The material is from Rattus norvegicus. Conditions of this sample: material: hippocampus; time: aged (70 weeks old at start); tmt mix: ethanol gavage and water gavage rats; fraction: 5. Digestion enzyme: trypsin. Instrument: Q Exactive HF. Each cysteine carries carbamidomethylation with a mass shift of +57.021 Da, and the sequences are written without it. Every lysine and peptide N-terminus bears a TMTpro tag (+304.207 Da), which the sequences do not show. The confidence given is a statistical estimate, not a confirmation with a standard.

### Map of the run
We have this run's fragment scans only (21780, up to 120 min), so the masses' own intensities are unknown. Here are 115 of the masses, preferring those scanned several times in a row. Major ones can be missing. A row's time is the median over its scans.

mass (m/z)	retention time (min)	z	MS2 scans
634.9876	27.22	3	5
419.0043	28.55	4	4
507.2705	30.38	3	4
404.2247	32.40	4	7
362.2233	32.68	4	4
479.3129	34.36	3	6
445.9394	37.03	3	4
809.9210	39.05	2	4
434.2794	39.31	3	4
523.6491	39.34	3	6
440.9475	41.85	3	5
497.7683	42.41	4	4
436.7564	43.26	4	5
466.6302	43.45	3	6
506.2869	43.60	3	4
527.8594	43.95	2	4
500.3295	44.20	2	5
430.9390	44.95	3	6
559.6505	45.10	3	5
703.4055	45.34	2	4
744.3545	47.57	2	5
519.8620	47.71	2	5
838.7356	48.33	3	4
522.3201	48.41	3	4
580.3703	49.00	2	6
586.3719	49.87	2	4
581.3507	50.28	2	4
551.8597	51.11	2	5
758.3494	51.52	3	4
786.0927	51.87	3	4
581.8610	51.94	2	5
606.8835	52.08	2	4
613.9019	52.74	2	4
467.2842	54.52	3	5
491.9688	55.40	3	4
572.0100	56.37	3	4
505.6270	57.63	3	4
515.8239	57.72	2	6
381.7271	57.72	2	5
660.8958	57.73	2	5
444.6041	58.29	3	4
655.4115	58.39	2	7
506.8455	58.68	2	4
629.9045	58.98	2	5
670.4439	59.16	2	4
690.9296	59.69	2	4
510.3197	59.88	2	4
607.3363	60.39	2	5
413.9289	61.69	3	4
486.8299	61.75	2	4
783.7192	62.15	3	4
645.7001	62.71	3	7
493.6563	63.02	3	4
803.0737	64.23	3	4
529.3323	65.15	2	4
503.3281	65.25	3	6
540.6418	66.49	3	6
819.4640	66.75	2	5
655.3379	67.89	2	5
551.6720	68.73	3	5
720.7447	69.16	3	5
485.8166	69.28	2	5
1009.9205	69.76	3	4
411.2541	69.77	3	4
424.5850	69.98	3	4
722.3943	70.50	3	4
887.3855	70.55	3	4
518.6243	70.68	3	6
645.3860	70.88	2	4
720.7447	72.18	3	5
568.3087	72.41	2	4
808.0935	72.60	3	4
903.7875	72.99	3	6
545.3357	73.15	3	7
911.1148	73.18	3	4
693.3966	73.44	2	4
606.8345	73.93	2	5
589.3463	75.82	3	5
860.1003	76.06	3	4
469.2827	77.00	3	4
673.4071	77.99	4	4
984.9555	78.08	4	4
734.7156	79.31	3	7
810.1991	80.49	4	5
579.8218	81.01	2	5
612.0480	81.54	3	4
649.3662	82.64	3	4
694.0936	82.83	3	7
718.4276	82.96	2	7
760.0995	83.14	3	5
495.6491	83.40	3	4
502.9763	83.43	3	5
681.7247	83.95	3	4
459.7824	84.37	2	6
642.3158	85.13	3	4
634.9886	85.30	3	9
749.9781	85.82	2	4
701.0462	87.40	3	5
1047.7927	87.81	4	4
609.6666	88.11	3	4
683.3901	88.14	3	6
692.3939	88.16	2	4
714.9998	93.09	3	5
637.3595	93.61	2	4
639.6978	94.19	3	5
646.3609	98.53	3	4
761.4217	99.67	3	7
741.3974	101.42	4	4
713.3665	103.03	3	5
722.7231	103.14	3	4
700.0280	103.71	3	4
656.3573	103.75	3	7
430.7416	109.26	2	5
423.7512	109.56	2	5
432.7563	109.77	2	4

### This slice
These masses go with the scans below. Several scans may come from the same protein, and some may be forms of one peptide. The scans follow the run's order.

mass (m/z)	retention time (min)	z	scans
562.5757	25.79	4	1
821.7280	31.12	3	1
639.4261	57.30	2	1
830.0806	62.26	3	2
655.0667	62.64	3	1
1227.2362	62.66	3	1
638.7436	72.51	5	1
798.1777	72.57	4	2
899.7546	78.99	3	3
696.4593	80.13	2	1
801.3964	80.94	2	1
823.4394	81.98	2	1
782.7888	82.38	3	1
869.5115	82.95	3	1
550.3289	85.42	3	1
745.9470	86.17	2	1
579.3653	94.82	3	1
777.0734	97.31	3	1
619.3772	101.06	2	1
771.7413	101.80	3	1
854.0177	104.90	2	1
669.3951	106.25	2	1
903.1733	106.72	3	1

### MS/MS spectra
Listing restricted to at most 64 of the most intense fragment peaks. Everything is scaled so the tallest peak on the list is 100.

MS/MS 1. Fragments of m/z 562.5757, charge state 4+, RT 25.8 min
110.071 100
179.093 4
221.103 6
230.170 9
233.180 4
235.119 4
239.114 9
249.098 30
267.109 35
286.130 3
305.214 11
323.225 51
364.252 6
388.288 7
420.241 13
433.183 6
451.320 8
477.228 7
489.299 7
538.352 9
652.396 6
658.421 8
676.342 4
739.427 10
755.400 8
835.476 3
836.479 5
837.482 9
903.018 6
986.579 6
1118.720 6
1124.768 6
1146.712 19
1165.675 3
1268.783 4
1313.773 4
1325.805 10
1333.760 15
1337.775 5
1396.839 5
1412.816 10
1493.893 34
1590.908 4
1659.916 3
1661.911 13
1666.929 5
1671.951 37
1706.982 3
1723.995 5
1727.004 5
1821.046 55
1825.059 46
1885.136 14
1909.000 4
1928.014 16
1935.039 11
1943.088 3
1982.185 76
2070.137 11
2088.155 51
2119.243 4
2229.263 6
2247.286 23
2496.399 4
Possible sequences: not identified

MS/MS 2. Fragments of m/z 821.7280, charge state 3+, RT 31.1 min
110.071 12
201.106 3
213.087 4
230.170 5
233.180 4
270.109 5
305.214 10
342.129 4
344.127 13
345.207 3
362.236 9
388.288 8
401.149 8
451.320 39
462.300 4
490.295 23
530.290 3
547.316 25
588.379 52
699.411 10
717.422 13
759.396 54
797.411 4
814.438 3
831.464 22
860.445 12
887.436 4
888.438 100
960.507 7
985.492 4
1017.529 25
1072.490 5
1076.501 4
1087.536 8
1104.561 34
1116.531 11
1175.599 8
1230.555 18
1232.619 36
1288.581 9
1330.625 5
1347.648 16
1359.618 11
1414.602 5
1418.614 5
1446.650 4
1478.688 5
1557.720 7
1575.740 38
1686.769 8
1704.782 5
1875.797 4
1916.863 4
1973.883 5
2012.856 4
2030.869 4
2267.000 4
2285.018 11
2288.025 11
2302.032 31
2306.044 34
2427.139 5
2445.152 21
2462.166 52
Possible sequences:
1) GQGPDEPMDGASGENEHK (99%)
Source protein: Inositol 1,4,5-trisphosphate-gated calcium channel ITPR1 (Itpr1, P29994)
Marked peaks:
b6: 888.438
b5: 759.396
y2: 588.379
y1: 451.320
y12: 1575.740
y9: 1232.619
y7: 1104.561
y6: 1017.529
b3: 547.316
b2: 490.295
y4: 831.464
y10: 1347.648
int PMD: 344.127
y3: 717.422
a6: 860.445
imm. H: 110.071
b8: 1116.531
b11: 1359.618
y3-H2O: 699.411
whole tag: 305.214
b1: 362.236
b10: 1288.581
y13-H2O: 1686.769
y7-NH3: 1087.536
y8: 1175.599
int PMDG: 401.149
y12-H2O: 1557.720
y5: 960.507
y10-NH3: 1330.625
y11: 1478.688
y16: 1973.883
y13: 1704.782
int GPD: 270.109
b17: 2012.856
b7: 985.492
int PDE: 342.129
b16: 1875.797
a2: 462.300
int PD: 213.087
b12: 1446.650
y15: 1916.863
y4-NH3: 814.438
b3-NH3: 530.290

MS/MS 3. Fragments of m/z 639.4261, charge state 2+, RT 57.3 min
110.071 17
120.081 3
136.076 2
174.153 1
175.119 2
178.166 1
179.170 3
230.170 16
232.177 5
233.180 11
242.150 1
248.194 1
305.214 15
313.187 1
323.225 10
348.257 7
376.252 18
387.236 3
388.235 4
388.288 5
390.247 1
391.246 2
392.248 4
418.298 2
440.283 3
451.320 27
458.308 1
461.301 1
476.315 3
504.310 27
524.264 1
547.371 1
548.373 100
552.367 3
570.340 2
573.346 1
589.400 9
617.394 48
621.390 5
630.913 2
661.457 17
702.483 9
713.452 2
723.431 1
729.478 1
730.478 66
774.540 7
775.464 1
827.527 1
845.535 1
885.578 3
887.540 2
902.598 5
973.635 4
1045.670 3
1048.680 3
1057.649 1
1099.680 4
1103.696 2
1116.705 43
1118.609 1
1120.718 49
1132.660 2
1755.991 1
Possible sequences:
1) AALVAPK (65%)
2) something unlisted (35%)
Source protein: Uncharacterized protein (ENSRNOG00000067067, A0A8I6GEF2), if the peptide is right
Marked peaks:
y2: 548.373
b5: 730.478
y1: 451.320
b1: 376.252
whole tag: 305.214
a5: 702.483
a1: 348.257
y6: 902.598
y6-NH3: 885.578
prec-NH3^2: 630.913
b6: 827.527

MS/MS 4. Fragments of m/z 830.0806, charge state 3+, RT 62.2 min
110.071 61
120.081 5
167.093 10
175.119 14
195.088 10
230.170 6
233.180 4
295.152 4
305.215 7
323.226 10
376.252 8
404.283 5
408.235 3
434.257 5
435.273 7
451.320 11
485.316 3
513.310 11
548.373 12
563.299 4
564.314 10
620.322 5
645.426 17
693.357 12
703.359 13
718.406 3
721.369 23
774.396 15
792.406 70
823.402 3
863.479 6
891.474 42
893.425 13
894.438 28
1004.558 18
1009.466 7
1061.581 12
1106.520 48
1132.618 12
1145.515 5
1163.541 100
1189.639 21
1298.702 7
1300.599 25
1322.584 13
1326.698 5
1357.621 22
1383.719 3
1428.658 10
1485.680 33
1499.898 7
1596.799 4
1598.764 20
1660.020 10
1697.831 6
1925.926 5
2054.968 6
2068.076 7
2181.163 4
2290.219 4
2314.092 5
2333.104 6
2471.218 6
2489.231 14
Possible sequences:
1) EEGTAVLGAGHGPDAEEEFLR (99%)
Source protein: Family with sequence similarity 98, member C (Fam98c, F1LQ27)
Marked peaks:
b5: 792.406
imm. H: 110.071
b6: 891.474
b4: 721.369
b10: 1189.639
b7: 1004.558
b5-H2O: 774.396
y1: 175.119
b4-H2O: 703.359
b8: 1061.581
b9: 1132.618
y5: 693.357
y4: 564.314
int GH-CO: 167.093
int GH: 195.088
whole tag: 305.215
y3: 435.273
a11: 1298.702
a6: 863.479
y20: 2054.968
b1: 434.257
imm. F: 120.081
b3: 620.322
y10-NH3: 1145.515
y19: 1925.926
b11: 1326.698
b2: 563.299
b12: 1383.719

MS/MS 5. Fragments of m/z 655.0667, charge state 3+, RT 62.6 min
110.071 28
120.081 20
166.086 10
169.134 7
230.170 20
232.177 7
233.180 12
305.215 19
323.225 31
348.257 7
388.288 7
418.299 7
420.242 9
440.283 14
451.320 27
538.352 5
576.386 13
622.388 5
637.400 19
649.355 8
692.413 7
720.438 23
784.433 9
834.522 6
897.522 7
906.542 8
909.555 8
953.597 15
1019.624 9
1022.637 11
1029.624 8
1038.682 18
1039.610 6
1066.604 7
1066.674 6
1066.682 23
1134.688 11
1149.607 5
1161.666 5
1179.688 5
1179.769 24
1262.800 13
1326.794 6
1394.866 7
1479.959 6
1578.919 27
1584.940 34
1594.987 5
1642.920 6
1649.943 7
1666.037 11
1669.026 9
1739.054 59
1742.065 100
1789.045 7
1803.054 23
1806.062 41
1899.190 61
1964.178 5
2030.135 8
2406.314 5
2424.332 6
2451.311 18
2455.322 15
Possible sequences:
1) DKTIIM(+15.99)WK (90%)
Source protein: Small ribosomal subunit protein RACK1 (Rack1, P63245)
Marked peaks:
y1: 451.320
b5: 1179.769
y3-CH4SO: 720.438
whole tag: 305.215
y2: 637.400
a4: 1038.682
b3: 953.597
b6-CH4SO: 1262.800
b1: 420.242
y3: 784.433
y4: 897.522
b4: 1066.674
b6: 1326.794
y7-CH4SO: 1479.959

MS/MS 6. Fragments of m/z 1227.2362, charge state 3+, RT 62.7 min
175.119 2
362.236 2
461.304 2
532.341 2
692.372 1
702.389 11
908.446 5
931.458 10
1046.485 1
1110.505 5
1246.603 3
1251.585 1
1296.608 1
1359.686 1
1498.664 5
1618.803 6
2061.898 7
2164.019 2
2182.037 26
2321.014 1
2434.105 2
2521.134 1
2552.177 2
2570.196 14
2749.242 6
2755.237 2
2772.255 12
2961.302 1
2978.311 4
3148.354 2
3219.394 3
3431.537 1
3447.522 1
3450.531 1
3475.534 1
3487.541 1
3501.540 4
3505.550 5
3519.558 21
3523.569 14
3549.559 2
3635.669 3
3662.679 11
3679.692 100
Possible sequences:
1) GVACTDSDSVSDYREDSATISLDNDANQITR (99%)
Source protein: Similar to CG31653-PA, isoform CRA_a (Bltp3b, A6IFS5)
Marked peaks:
prec: 3679.692
y19: 2182.037
y23: 2570.196
y25: 2772.255
y6: 702.389
y8: 931.458
b16: 2061.898
y15: 1618.803
b23: 2749.242
b12: 1498.664
b8: 1110.505
b6: 908.446
b25: 2978.311
y11: 1246.603
y29: 3219.394
b2: 461.304
y1: 175.119
b20: 2434.105
y19-H2O: 2164.019
b3: 532.341
y23-H2O: 2552.177
y28: 3148.354
y25-NH3: 2755.237
b1: 362.236
b19: 2321.014
y9: 1046.485
b4: 692.372
b10: 1296.608
b25-NH3: 2961.302
b21: 2521.134
y12: 1359.686

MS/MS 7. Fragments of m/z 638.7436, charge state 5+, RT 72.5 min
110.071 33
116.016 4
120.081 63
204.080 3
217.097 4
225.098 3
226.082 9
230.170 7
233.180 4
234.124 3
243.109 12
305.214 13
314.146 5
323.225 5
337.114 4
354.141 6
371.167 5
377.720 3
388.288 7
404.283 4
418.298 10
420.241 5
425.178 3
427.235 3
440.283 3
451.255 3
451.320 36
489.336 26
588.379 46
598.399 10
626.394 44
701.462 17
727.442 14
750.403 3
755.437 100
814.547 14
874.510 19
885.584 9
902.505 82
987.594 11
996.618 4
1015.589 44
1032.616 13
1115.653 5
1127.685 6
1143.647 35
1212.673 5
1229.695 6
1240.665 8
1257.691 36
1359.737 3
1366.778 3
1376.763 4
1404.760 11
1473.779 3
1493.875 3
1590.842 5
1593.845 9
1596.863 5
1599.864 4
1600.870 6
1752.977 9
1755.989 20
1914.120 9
Possible sequences:
1) LAHEFLQNFCAGNQQNQALLHK (99%)
Source protein: Inositol 1,4,5-trisphosphate-gated calcium channel ITPR1 (Itpr1, P29994)
Marked peaks:
b4: 755.437
b5: 902.505
imm. F: 120.081
y2: 588.379
b3: 626.394
b6: 1015.589
y1: 451.320
b8: 1257.691
b7: 1143.647
imm. H: 110.071
b2: 489.336
a5: 874.510
y3: 701.462
a4: 727.442
y4: 814.547
whole tag: 305.214
int QN: 243.109
a6: 987.594
b9: 1404.760
b1: 418.298
a3: 598.399
y5: 885.584
b8-NH3: 1240.665
y7: 1127.685
a8: 1229.695
int NQA: 314.146
a7: 1115.653
int NQQ: 371.167
y6-NH3: 996.618
a9: 1376.763
y9-NH3: 1366.778

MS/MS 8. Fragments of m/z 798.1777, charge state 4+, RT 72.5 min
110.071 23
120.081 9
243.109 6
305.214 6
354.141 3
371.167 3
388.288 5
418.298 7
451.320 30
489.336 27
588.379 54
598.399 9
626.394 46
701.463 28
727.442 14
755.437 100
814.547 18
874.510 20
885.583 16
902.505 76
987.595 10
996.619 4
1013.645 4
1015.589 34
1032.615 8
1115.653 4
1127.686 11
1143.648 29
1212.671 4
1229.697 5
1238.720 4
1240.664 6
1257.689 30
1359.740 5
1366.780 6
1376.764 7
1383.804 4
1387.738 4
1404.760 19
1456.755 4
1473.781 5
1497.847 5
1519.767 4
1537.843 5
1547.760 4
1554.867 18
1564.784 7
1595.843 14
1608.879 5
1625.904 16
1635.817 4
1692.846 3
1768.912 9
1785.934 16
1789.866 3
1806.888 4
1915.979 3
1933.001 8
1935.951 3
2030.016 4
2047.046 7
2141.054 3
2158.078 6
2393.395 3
The same neutral mass as scan 7, in a different charge state and at about the same time. Recurring here: scan 7's b8, b9, y1, y2, y3, y4, y5 and y7.
Possible sequences:
1) LAHEFLQNFCAGNQQNQALLHK (99%)
Source protein: Inositol 1,4,5-trisphosphate-gated calcium channel ITPR1 (Itpr1, P29994)
Marked peaks:
b4: 755.437
b5: 902.505
y2: 588.379
b3: 626.394
b6: 1015.589
b8: 1257.689
y1: 451.320
b7: 1143.648
y3: 701.463
b2: 489.336
imm. H: 110.071
a5: 874.510
b9: 1404.760
y11: 1554.867
y4: 814.547
y12: 1625.904
y13: 1785.934
y5: 885.583
a4: 727.442
y7: 1127.686
a6: 987.595
a3: 598.399
imm. F: 120.081
y13-NH3: 1768.912
y14: 1933.001
b1: 418.298
y15: 2047.046
a9: 1376.764
b10: 1564.784
int QN: 243.109
y9-NH3: 1366.780
b8-NH3: 1240.664
whole tag: 305.214
y16-NH3: 2158.078
a8: 1229.697
y12-NH3: 1608.879
y11-NH3: 1537.843
y10: 1497.847
b13: 1806.888
y6: 1013.645
a7: 1115.653
y9: 1383.804
y8-NH3: 1238.720
y15-NH3: 2030.016
y6-NH3: 996.619
b9-NH3: 1387.738
b11: 1635.817
b10-NH3: 1547.760
int NQQ: 371.167
b12: 1692.846
y14-NH3: 1915.979
b13-NH3: 1789.866

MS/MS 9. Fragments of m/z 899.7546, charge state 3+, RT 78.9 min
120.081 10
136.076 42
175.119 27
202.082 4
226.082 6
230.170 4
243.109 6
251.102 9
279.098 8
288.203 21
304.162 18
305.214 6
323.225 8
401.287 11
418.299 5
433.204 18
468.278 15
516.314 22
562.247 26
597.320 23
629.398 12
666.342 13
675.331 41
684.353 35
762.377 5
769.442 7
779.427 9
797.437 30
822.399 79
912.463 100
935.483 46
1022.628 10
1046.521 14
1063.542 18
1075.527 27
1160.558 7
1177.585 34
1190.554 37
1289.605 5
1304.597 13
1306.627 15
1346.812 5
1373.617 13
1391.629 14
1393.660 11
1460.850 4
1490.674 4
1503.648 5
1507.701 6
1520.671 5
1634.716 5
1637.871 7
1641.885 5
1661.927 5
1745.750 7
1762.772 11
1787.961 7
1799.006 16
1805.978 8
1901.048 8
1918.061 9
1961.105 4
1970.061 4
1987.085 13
Possible sequences:
1) YESLDYDNSENQLFLEEER (99%)
Source protein: H(+)/Cl(-) exchange transporter 7 (Clcn7, P51799)
Marked peaks:
b5: 912.463
y6: 822.399
y7: 935.483
imm. Y: 136.076
y5: 675.331
b7: 1190.554
b3: 684.353
y9: 1177.585
b4: 797.437
y1: 175.119
b6: 1075.527
y4: 562.247
b2: 597.320
y2: 304.162
y3: 433.204
y8: 1063.542
y10: 1306.627
b1: 468.278
b9: 1391.629
y8-NH3: 1046.521
b3-H2O: 666.342
b8: 1304.597
b9-H2O: 1373.617
b12: 1762.772
y11: 1393.660
imm. F: 120.081
b4-H2O: 779.427
int DY-CO: 251.102
int DY: 279.098
b12-NH3: 1745.750
y9-NH3: 1160.558
a4: 769.442
y12: 1507.701
int NQ: 243.109
whole tag: 305.214
y10-NH3: 1289.605
b10-NH3: 1503.648
b11: 1634.716
b10: 1520.671
y12-NH3: 1490.674
int NS: 202.082

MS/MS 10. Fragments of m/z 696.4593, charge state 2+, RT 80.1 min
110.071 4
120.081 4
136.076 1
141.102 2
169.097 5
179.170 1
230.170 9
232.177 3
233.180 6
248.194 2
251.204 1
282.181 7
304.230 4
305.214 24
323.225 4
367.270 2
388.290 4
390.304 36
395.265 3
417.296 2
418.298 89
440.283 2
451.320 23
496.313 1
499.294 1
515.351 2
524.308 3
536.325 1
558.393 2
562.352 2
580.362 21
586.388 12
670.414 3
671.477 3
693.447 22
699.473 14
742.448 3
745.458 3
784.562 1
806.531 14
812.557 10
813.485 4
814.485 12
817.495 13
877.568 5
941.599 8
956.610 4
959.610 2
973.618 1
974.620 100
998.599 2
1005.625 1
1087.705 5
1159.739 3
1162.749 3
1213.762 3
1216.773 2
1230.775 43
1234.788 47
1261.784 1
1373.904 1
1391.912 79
Possible sequences:
1) LPALLEK (65%)
2) IPAIIEK (30%)
I/L variants: identical fragment masses.
Source protein: Inositol 1,4,5-trisphosphate-gated calcium channel ITPR1 (Itpr1, P29994) (or a close relative)
Marked peaks for the leading candidate:
y6: 974.620
b1: 418.298
prec: 1391.912
a1: 390.304
whole tag: 305.214
y1: 451.320
y3: 693.447
y2: 580.362
b4: 699.473
y4: 806.531
b3: 586.388
b5: 812.557
b6: 941.599
int PAL: 282.181
y5: 877.568
int PA: 169.097
y6-H2O: 956.610
int PALLE: 524.308
a4: 671.477
int PALL: 395.265
a3: 558.393
y2-H2O: 562.352
b2: 515.351
int PA-CO: 141.102
a5: 784.562

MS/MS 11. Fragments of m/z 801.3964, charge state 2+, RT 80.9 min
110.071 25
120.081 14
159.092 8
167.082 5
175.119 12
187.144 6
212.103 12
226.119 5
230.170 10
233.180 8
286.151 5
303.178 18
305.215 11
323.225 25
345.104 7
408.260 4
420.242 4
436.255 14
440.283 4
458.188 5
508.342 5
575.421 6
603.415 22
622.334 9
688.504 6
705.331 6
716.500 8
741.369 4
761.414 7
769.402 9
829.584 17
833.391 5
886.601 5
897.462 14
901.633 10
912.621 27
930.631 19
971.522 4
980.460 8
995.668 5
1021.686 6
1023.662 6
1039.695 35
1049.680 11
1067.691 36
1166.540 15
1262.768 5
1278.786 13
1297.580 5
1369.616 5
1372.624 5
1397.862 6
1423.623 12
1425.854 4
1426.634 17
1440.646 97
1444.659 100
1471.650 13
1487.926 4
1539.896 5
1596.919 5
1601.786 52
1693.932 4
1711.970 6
Possible sequences:
1) MWFQWSEQR (99%)
Source protein: Surfeit locus protein 1 (Surf4, A0A8L2UMZ7)
Marked peaks:
prec: 1601.786
y2: 303.178
y8: 1166.540
imm. F: 120.081
b1: 436.255
b4: 897.462
y1: 175.119
whole tag: 305.215
b2: 622.334
b3: 769.402
y7: 980.460
imm. W: 159.092
y5: 705.331
y2-NH3: 286.151
y6: 833.391
a1: 408.260

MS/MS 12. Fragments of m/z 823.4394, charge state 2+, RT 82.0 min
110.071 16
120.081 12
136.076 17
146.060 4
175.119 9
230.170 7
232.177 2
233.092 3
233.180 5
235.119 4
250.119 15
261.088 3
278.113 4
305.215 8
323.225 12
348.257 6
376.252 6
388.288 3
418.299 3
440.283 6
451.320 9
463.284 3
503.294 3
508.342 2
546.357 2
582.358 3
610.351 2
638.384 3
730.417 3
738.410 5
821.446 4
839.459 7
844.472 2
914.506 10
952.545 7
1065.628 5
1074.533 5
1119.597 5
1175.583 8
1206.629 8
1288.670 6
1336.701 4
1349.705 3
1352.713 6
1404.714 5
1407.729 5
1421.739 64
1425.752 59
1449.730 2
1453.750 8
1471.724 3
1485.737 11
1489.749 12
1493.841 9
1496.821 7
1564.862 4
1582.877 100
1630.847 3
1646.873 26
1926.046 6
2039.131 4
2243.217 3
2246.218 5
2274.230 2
Possible sequences:
1) ASFQTLIQM(+15.99)MR (55%)
2) ASFQTLIQMM(+15.99)R (35%)
The peaks do not settle the modification site.
Source protein: Inositol 1,4,5-trisphosphate-gated calcium channel ITPR1 (Itpr1, P29994)
Marked peaks for the leading candidate:
imm. F: 120.081
y1: 175.119
whole tag: 305.215
y10-CH4SO: 1206.629
b10-H2O: 1453.750
b6: 952.545
b5: 839.459
b1: 376.252
a1: 348.257
y9-CH4SO: 1119.597
b7: 1065.628
b4: 738.410
b5-H2O: 821.446
b2: 463.284
a3: 582.358
y7-CH4SO: 844.472
b3: 610.351

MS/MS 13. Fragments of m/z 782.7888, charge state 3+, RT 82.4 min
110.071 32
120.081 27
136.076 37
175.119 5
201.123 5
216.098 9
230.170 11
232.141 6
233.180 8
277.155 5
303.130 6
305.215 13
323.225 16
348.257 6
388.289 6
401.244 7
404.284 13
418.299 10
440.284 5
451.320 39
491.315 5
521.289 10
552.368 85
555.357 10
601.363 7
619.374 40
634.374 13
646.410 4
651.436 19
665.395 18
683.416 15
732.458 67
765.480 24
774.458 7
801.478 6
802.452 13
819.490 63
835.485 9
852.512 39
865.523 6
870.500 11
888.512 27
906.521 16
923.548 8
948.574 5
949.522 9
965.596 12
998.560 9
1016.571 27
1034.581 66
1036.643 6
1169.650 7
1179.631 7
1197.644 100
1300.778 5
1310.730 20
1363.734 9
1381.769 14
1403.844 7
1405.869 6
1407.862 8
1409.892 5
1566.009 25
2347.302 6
Possible sequences:
1) VSQLSSQYLALSNVTK (99%)
Source protein: Spectrin repeat containing nuclear envelope protein 1 (Syne1, A0ABK0LEP2)
Marked peaks:
b8: 1197.644
y2: 552.368
b4: 732.458
b7: 1034.581
b5: 819.490
b3: 619.374
y1: 451.320
y5: 852.512
imm. Y: 136.076
b6-H2O: 888.512
b7-H2O: 1016.571
y4: 765.480
b9: 1310.730
y3: 651.436
b6: 906.521
b10: 1381.769
b1: 404.284
whole tag: 305.215
y6: 965.596
int SQ: 216.098
y5-NH3: 835.485
a8: 1169.650
b8-H2O: 1179.631
b3-H2O: 601.363
b5-H2O: 801.478
int SSQ: 303.130
y6-NH3: 948.574
int YL: 277.155
b2: 491.315
int LS: 201.123

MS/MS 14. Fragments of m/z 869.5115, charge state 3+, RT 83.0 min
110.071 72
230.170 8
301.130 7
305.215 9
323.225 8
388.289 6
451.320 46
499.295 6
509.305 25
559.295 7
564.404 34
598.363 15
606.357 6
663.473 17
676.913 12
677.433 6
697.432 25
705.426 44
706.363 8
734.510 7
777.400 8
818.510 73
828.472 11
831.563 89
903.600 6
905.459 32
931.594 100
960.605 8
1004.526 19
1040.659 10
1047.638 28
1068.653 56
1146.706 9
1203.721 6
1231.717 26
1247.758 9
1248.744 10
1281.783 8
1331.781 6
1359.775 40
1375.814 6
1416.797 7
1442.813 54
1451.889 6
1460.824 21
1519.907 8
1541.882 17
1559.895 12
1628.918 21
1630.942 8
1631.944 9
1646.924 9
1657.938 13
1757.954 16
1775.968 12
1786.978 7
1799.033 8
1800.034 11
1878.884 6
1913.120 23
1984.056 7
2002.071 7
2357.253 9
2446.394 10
Possible sequences:
1) GFPVLLHYQTVSEPAVIK (99%)
Source protein: HBS1-like protein (Hbs1l, Q6AXM7)
Marked peaks:
b6: 931.594
y5: 831.563
b5: 818.510
imm. H: 110.071
b7: 1068.653
b10-H2O: 1442.813
y1: 451.320
b4: 705.426
b9: 1359.775
y2: 564.404
y7: 1047.638
b8: 1231.717
b2: 509.305
b10: 1460.824
b12-H2O: 1628.918
b11-H2O: 1541.882
y3: 663.473
b13-H2O: 1757.954
y12-H2O: 1657.938
b13: 1775.968
b11: 1559.895
a7: 1040.659
y9: 1247.758
b12: 1646.924
y8: 1146.706
whole tag: 305.215
y6: 960.605
int HY: 301.130
y4: 734.510
b3: 606.357
a8: 1203.721
a9: 1331.781
a6: 903.600
a4: 677.433
y10: 1375.814

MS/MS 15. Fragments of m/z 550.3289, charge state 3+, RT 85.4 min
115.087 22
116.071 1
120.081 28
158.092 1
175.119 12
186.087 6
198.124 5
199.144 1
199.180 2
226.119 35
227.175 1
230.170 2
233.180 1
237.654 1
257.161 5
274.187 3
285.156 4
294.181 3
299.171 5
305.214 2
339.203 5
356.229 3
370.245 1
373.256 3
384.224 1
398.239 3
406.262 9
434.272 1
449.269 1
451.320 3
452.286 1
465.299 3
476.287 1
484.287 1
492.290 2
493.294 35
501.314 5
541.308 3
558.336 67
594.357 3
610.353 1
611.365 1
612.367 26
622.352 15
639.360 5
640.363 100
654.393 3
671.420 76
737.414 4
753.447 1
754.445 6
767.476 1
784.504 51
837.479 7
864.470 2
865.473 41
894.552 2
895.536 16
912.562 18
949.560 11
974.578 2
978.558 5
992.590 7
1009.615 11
Possible sequences:
1) TSFPQILGQVVR (99%)
Source protein: GPI inositol-deacylase (Pgap1, Q765A7)
Marked peaks:
b3: 640.363
y6: 671.420
y5: 558.336
y7: 784.504
b5: 865.473
b2: 493.294
int PQ: 226.119
imm. F: 120.081
a3: 612.367
y8: 912.562
y8-NH3: 895.536
y1: 175.119
y9: 1009.615
b1: 406.262
y9-NH3: 992.590
a5: 837.479
int GQ: 186.087
int LGQ: 299.171
y4: 501.314
int PQ-CO: 198.124
b6: 978.558
int PQI: 339.203
y2-NH3: 257.161
int GQV: 285.156
b4: 737.414
y3: 373.256
a2: 465.299
y2: 274.187
y6-NH3: 654.393
y5-NH3: 541.308
int LGQV: 398.239
y3-NH3: 356.229
int IL-CO: 199.180
whole tag: 305.214
y1-NH3: 158.092
y4-NH3: 484.287
int VV: 199.144
y7-NH3: 767.476
int GQVV: 384.224
int IL: 227.175
int PQIL: 452.286

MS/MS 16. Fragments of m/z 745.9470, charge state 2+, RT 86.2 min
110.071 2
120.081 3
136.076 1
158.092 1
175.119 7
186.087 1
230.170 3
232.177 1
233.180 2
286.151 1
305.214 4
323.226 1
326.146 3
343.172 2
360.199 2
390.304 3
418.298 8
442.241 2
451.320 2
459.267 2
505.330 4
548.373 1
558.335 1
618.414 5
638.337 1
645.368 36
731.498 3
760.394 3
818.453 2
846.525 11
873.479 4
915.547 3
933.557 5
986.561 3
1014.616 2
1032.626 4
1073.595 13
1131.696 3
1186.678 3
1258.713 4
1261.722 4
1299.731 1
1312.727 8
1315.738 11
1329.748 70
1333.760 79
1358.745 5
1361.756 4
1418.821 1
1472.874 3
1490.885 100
Possible sequences:
1) LSLLDSVVGQR (99%)
Source protein: Spectrin repeat containing nuclear envelope protein 1 (Syne1, A0ABK0LEP2)
Marked peaks:
prec: 1490.885
y6: 645.368
y10: 1073.595
b5: 846.525
b1: 418.298
y1: 175.119
b6: 933.557
b3: 618.414
whole tag: 305.214
y8: 873.479
b7: 1032.626
b2: 505.330
a1: 390.304
b6-H2O: 915.547
y9: 986.561
y7: 760.394
b4: 731.498
b8: 1131.696
y3-NH3: 343.172
b7-H2O: 1014.616
y4-NH3: 442.241
y3: 360.199
y4: 459.267
y1-NH3: 158.092
y2-NH3: 286.151
y5: 558.335

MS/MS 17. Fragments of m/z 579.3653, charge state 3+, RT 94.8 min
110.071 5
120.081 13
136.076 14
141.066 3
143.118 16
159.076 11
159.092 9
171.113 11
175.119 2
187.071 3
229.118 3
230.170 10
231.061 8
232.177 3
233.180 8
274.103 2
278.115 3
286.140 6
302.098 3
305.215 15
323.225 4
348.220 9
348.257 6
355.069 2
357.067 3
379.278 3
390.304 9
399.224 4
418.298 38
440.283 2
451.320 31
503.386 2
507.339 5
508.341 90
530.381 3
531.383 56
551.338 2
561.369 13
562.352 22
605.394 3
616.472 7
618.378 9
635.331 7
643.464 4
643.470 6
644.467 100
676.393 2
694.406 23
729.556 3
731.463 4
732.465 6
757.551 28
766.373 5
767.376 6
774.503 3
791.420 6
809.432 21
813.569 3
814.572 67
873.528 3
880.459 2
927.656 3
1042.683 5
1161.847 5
Possible sequences:
1) ILLLGLDN(+0.98)AGK (95%)
2) ILILGLDN(+0.98)AGK (5%)
I/L variants: identical fragment masses.
Source protein: ADP-ribosylation factor-like protein 3 (Arl3, P37996) (or a close relative)
Marked peaks for the leading candidate:
b3: 644.467
y2: 508.341
b5: 814.572
b2: 531.383
b1: 418.298
y1: 451.320
b4: 757.551
y4: 694.406
y3-NH3: 562.352
y5: 809.432
int LG-CO: 143.118
whole tag: 305.215
y3-H2O: 561.369
int LG: 171.113
int N(+0.98)A-CO: 159.076
a1: 390.304
int DN(+0.98): 231.061
a3: 616.472
int GLD: 286.140
y5-H2O: 791.420
b7: 1042.683
int LGLD: 399.224
int N(+0.98)A: 187.071
b6: 927.656
int DN(+0.98)A: 302.098
int LD: 229.118
a4: 729.556
a2: 503.386
y4-H2O: 676.393

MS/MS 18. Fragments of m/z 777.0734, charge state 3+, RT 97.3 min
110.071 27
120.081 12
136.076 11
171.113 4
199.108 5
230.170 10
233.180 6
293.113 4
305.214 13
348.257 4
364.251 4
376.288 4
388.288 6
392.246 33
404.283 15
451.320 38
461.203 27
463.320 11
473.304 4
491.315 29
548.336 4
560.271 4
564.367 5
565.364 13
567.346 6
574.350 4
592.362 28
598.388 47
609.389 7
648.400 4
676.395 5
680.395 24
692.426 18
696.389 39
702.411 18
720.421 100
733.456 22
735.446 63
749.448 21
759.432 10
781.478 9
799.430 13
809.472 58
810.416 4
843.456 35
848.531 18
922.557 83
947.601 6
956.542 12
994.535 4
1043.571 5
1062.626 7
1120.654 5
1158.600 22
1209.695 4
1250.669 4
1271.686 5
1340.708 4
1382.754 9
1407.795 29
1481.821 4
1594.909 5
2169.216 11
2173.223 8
Possible sequences:
1) FLDYLSDLCVSM(+15.99)NK (99%)
Source protein: Inositol 1,4,5-trisphosphate-gated calcium channel ITPR1 (Itpr1, P29994)
Marked peaks:
y1: 451.320
b4: 843.456
b3: 680.395
b7: 1158.600
b2: 565.364
whole tag: 305.214
y4: 799.430
b5: 956.542
imm. F: 120.081
imm. Y: 136.076
b8: 1271.686
b6: 1043.571
y3-CH4SO: 648.400
y2-NH3: 548.336
y6-CH4SO: 994.535
Likely co-fragmented peptide: VYEILPTFDVLHFK/3 at m/z 777.12, with b2 567.346, y2 598.388, b3 696.389, y3 735.446, b4 809.472, y4 848.531, b5 922.557, y5 947.601, y6 1062.626, b7 1120.654, y7 1209.695, b9 1382.754, y9 1407.795, b10 1481.821, b11 1594.909

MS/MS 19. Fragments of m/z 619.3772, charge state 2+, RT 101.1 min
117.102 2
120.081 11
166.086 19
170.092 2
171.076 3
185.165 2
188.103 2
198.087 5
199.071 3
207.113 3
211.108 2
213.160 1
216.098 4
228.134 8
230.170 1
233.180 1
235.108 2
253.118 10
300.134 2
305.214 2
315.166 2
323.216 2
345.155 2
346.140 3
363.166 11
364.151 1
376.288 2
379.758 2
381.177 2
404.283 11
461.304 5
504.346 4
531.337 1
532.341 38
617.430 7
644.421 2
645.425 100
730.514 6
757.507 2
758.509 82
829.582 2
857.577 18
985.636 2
Possible sequences:
1) VGALLVQSF (99%)
Source protein: Rho guanine nucleotide exchange factor 17 (Arhgef17, A0A0G2JXT9)
Marked peaks:
b4: 645.425
b5: 758.509
b3: 532.341
y1: 166.086
b6: 857.577
y3-H2O: 363.166
imm. F: 120.081
b1: 404.283
y2: 253.118
int VQ: 228.134
a4: 617.430
a5: 730.514
int QS-H2O: 198.087
b2: 461.304
int QS: 216.098
a3: 504.346
int LV-CO: 185.165
y2-H2O: 235.108
a6: 829.582
int QS-CO: 188.103
a1: 376.288
whole tag: 305.214
y3: 381.177
int VQS: 315.166
b7: 985.636
int LV: 213.160
y3-NH3: 364.151

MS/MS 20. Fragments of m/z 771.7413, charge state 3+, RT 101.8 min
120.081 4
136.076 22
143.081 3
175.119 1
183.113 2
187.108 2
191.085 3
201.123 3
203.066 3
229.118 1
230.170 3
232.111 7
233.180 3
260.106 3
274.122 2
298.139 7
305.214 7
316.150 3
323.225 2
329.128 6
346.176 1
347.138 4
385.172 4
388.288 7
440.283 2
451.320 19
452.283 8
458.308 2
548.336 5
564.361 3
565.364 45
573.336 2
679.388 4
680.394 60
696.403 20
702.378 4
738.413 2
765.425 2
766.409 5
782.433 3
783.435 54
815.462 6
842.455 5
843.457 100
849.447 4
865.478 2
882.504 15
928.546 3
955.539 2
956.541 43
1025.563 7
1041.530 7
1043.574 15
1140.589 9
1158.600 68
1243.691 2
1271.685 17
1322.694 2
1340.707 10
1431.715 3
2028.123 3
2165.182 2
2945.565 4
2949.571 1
Compared with scan 18, the neutral mass is about 16.00 Da lighter. Recurring here: that scan's b2, b3, b4, b5, b6, b7, b8 and y1. Shifted by that mass: scan 18's y4 to 783.435.
Possible sequences:
1) FLDYLSDLCVSMNK (99%)
Source protein: Inositol 1,4,5-trisphosphate-gated calcium channel ITPR1 (Itpr1, P29994)
Marked peaks:
b4: 843.457
b7: 1158.600
b3: 680.394
y4: 783.435
b2: 565.364
b5: 956.541
imm. Y: 136.076
y3: 696.403
y1: 451.320
b8: 1271.685
b6: 1043.574
y5: 882.504
b7-H2O: 1140.589
b1: 452.283
b6-H2O: 1025.563
int LSD-H2O: 298.139
whole tag: 305.214
int CV-CO: 232.111
int CVS-H2O: 329.128
a4: 815.462
y4-NH3: 766.409
y2-NH3: 548.336
imm. F: 120.081
int CVS: 347.138
int LS: 201.123
int LSD: 316.150
a5: 928.546
int CV: 260.106
b9: 1431.715
int SD: 203.066
int LS-H2O: 183.113
a8: 1243.691
y4-H2O: 765.425
int LC: 274.122
y5-NH3: 865.478
int VS: 187.108
int LD: 229.118

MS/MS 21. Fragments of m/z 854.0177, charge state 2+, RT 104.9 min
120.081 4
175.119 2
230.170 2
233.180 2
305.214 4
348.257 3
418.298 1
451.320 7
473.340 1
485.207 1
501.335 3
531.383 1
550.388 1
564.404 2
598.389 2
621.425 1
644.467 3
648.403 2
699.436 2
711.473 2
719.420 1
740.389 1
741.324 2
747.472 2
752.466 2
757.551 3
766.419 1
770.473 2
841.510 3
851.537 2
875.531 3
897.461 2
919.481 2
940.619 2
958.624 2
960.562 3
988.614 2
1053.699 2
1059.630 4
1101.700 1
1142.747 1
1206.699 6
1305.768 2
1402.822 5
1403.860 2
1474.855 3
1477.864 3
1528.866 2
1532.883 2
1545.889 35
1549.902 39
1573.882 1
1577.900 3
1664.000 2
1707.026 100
Possible sequences:
1) PVFVQLLQGVFR (90%)
Source protein: Inositol 1,4,5-trisphosphate-gated calcium channel ITPR1 (Itpr1, P29994)
Marked peaks:
prec: 1707.026
y10: 1206.699
y9: 1059.630
imm. F: 120.081
whole tag: 305.214
y8: 960.562
b2: 501.335
b5: 875.531
b4: 747.472
b3: 648.403
y1: 175.119
y11: 1305.768
b6: 988.614
b7: 1101.700
a2: 473.340
y6: 719.420

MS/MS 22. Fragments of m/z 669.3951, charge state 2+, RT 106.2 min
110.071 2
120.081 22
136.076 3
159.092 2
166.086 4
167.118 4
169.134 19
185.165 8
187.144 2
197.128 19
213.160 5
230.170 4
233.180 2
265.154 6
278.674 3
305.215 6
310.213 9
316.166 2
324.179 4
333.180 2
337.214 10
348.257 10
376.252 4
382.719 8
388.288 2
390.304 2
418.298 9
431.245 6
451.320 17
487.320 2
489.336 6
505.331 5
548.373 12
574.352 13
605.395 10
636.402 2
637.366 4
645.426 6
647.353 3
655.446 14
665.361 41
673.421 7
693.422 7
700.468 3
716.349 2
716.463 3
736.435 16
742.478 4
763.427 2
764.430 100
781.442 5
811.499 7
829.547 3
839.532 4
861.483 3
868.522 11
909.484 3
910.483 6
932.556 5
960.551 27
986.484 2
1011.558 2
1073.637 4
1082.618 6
Possible sequences:
1) LSCVPVLVF (99%)
Source protein: ADP-ribosylation factor-like protein 3 (Arl3, P37996)
Marked peaks:
b4: 764.430
b3: 665.361
b6: 960.551
imm. F: 120.081
int VP-CO: 169.134
int VP: 197.128
a4: 736.435
b1: 418.298
int PVL: 310.213
int VL-CO: 185.165
whole tag: 305.215
y2: 265.154
b2: 505.331
a6: 932.556
int VL: 213.160
a3: 637.366
b7: 1073.637
y1: 166.086
b5: 861.483
b3-H2O: 647.353
b2-H2O: 487.320
a1: 390.304

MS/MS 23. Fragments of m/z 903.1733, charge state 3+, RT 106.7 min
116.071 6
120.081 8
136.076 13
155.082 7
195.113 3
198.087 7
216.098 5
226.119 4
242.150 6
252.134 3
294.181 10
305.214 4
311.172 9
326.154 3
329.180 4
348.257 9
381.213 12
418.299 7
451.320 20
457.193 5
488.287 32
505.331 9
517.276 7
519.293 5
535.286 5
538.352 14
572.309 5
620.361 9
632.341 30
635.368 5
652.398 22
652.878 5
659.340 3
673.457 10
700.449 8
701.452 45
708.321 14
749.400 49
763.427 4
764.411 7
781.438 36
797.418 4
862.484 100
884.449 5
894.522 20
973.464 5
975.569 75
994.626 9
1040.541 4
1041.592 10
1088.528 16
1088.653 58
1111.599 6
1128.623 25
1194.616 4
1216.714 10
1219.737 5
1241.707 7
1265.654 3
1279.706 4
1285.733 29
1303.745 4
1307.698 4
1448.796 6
Possible sequences:
1) ESVELLLQSYISFIENSK (99%)
Source protein: Spectrin repeat containing nuclear envelope protein 1 (Syne1, A0ABK0LEP2)
Marked peaks:
b5: 862.484
b6: 975.569
b7: 1088.653
b4: 749.400
y4: 781.438
b9-H2O: 1285.733
y7: 1128.623
y3: 652.398
y1: 451.320
y5: 894.522
y2: 538.352
imm. Y: 136.076
y6: 1041.592
b8: 1216.714
int LQS-H2O: 311.172
b3: 620.361
imm. F: 120.081
y8: 1241.707
y4-NH3: 764.411
int QS-H2O: 198.087
y7-NH3: 1111.599
int LQ: 242.150
b10-H2O: 1448.796
int QS: 216.098
y3-NH3: 635.368
whole tag: 305.214
y4-H2O: 763.427
int LQS: 329.180
b9: 1303.745

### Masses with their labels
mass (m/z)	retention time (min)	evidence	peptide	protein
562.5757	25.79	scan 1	unknown	-
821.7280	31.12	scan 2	GQGPDEPMDGASGENEHK	Itpr1
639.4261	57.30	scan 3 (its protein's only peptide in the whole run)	AALVAPK (uncertain)	Uncharacterized protein (A0A8I6GEF2), if the peptide is right (rests on one peptide)
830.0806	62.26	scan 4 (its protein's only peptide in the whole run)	EEGTAVLGAGHGPDAEEEFLR	Fam98c (rests on one peptide)
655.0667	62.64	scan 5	DKTIIM(+15.99)WK	Rack1
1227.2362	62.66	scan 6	GVACTDSDSVSDYREDSATISLDNDANQITR	Bltp3b
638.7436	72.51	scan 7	LAHEFLQNFCAGNQQNQALLHK	Itpr1
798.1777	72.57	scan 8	LAHEFLQNFCAGNQQNQALLHK	Itpr1
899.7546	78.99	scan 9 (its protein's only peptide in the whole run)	YESLDYDNSENQLFLEEER	Clcn7 (rests on one peptide)
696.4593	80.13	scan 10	LPALLEK (I or L uncertain)	Itpr1 (or a close relative)
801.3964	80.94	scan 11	MWFQWSEQR	Surf4
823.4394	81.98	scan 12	ASFQTLIQM(+15.99)MR (site uncertain)	Itpr1
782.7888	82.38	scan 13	VSQLSSQYLALSNVTK	Syne1
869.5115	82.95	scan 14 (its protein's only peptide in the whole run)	GFPVLLHYQTVSEPAVIK	Hbs1l (rests on one peptide)
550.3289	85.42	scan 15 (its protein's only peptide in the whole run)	TSFPQILGQVVR	Pgap1 (rests on one peptide)
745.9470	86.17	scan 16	LSLLDSVVGQR	Syne1
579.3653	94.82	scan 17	ILLLGLDN(+0.98)AGK	Arl3 (or a close relative)
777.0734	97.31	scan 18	FLDYLSDLCVSM(+15.99)NK	Itpr1
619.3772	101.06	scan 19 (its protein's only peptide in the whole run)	VGALLVQSF	Arhgef17 (rests on one peptide)
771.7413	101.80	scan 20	FLDYLSDLCVSMNK	Itpr1
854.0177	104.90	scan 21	PVFVQLLQGVFR	Itpr1
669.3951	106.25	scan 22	LSCVPVLVF	Arl3
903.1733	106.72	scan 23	ESVELLLQSYISFIENSK	Syne1

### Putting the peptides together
- Scans 2, 7, 8, 10, 12, 18, 20 and 21: 6 peptides of Inositol 1,4,5-trisphosphate-gated calcium channel ITPR1 (Itpr1, P29994). These scans cover residues 138-144, 630-643, 1136-1153, 1236-1257, 1349-1359 and 1507-1518 of its 2750 residues. 1 of the peptides could also come from a close relative.
- Scans 13, 16 and 23: 3 peptides of Spectrin repeat containing nuclear envelope protein 1 (Syne1, A0ABK0LEP2). These scans cover residues 524-541, 3242-3257 and 6468-6478 of its 8820 residues.
- Scans 17 and 22: 2 peptides of ADP-ribosylation factor-like protein 3 (Arl3, P37996). These scans cover residues 20-30 and 116-124 of its 182 residues. 1 of the peptides could also come from a close relative.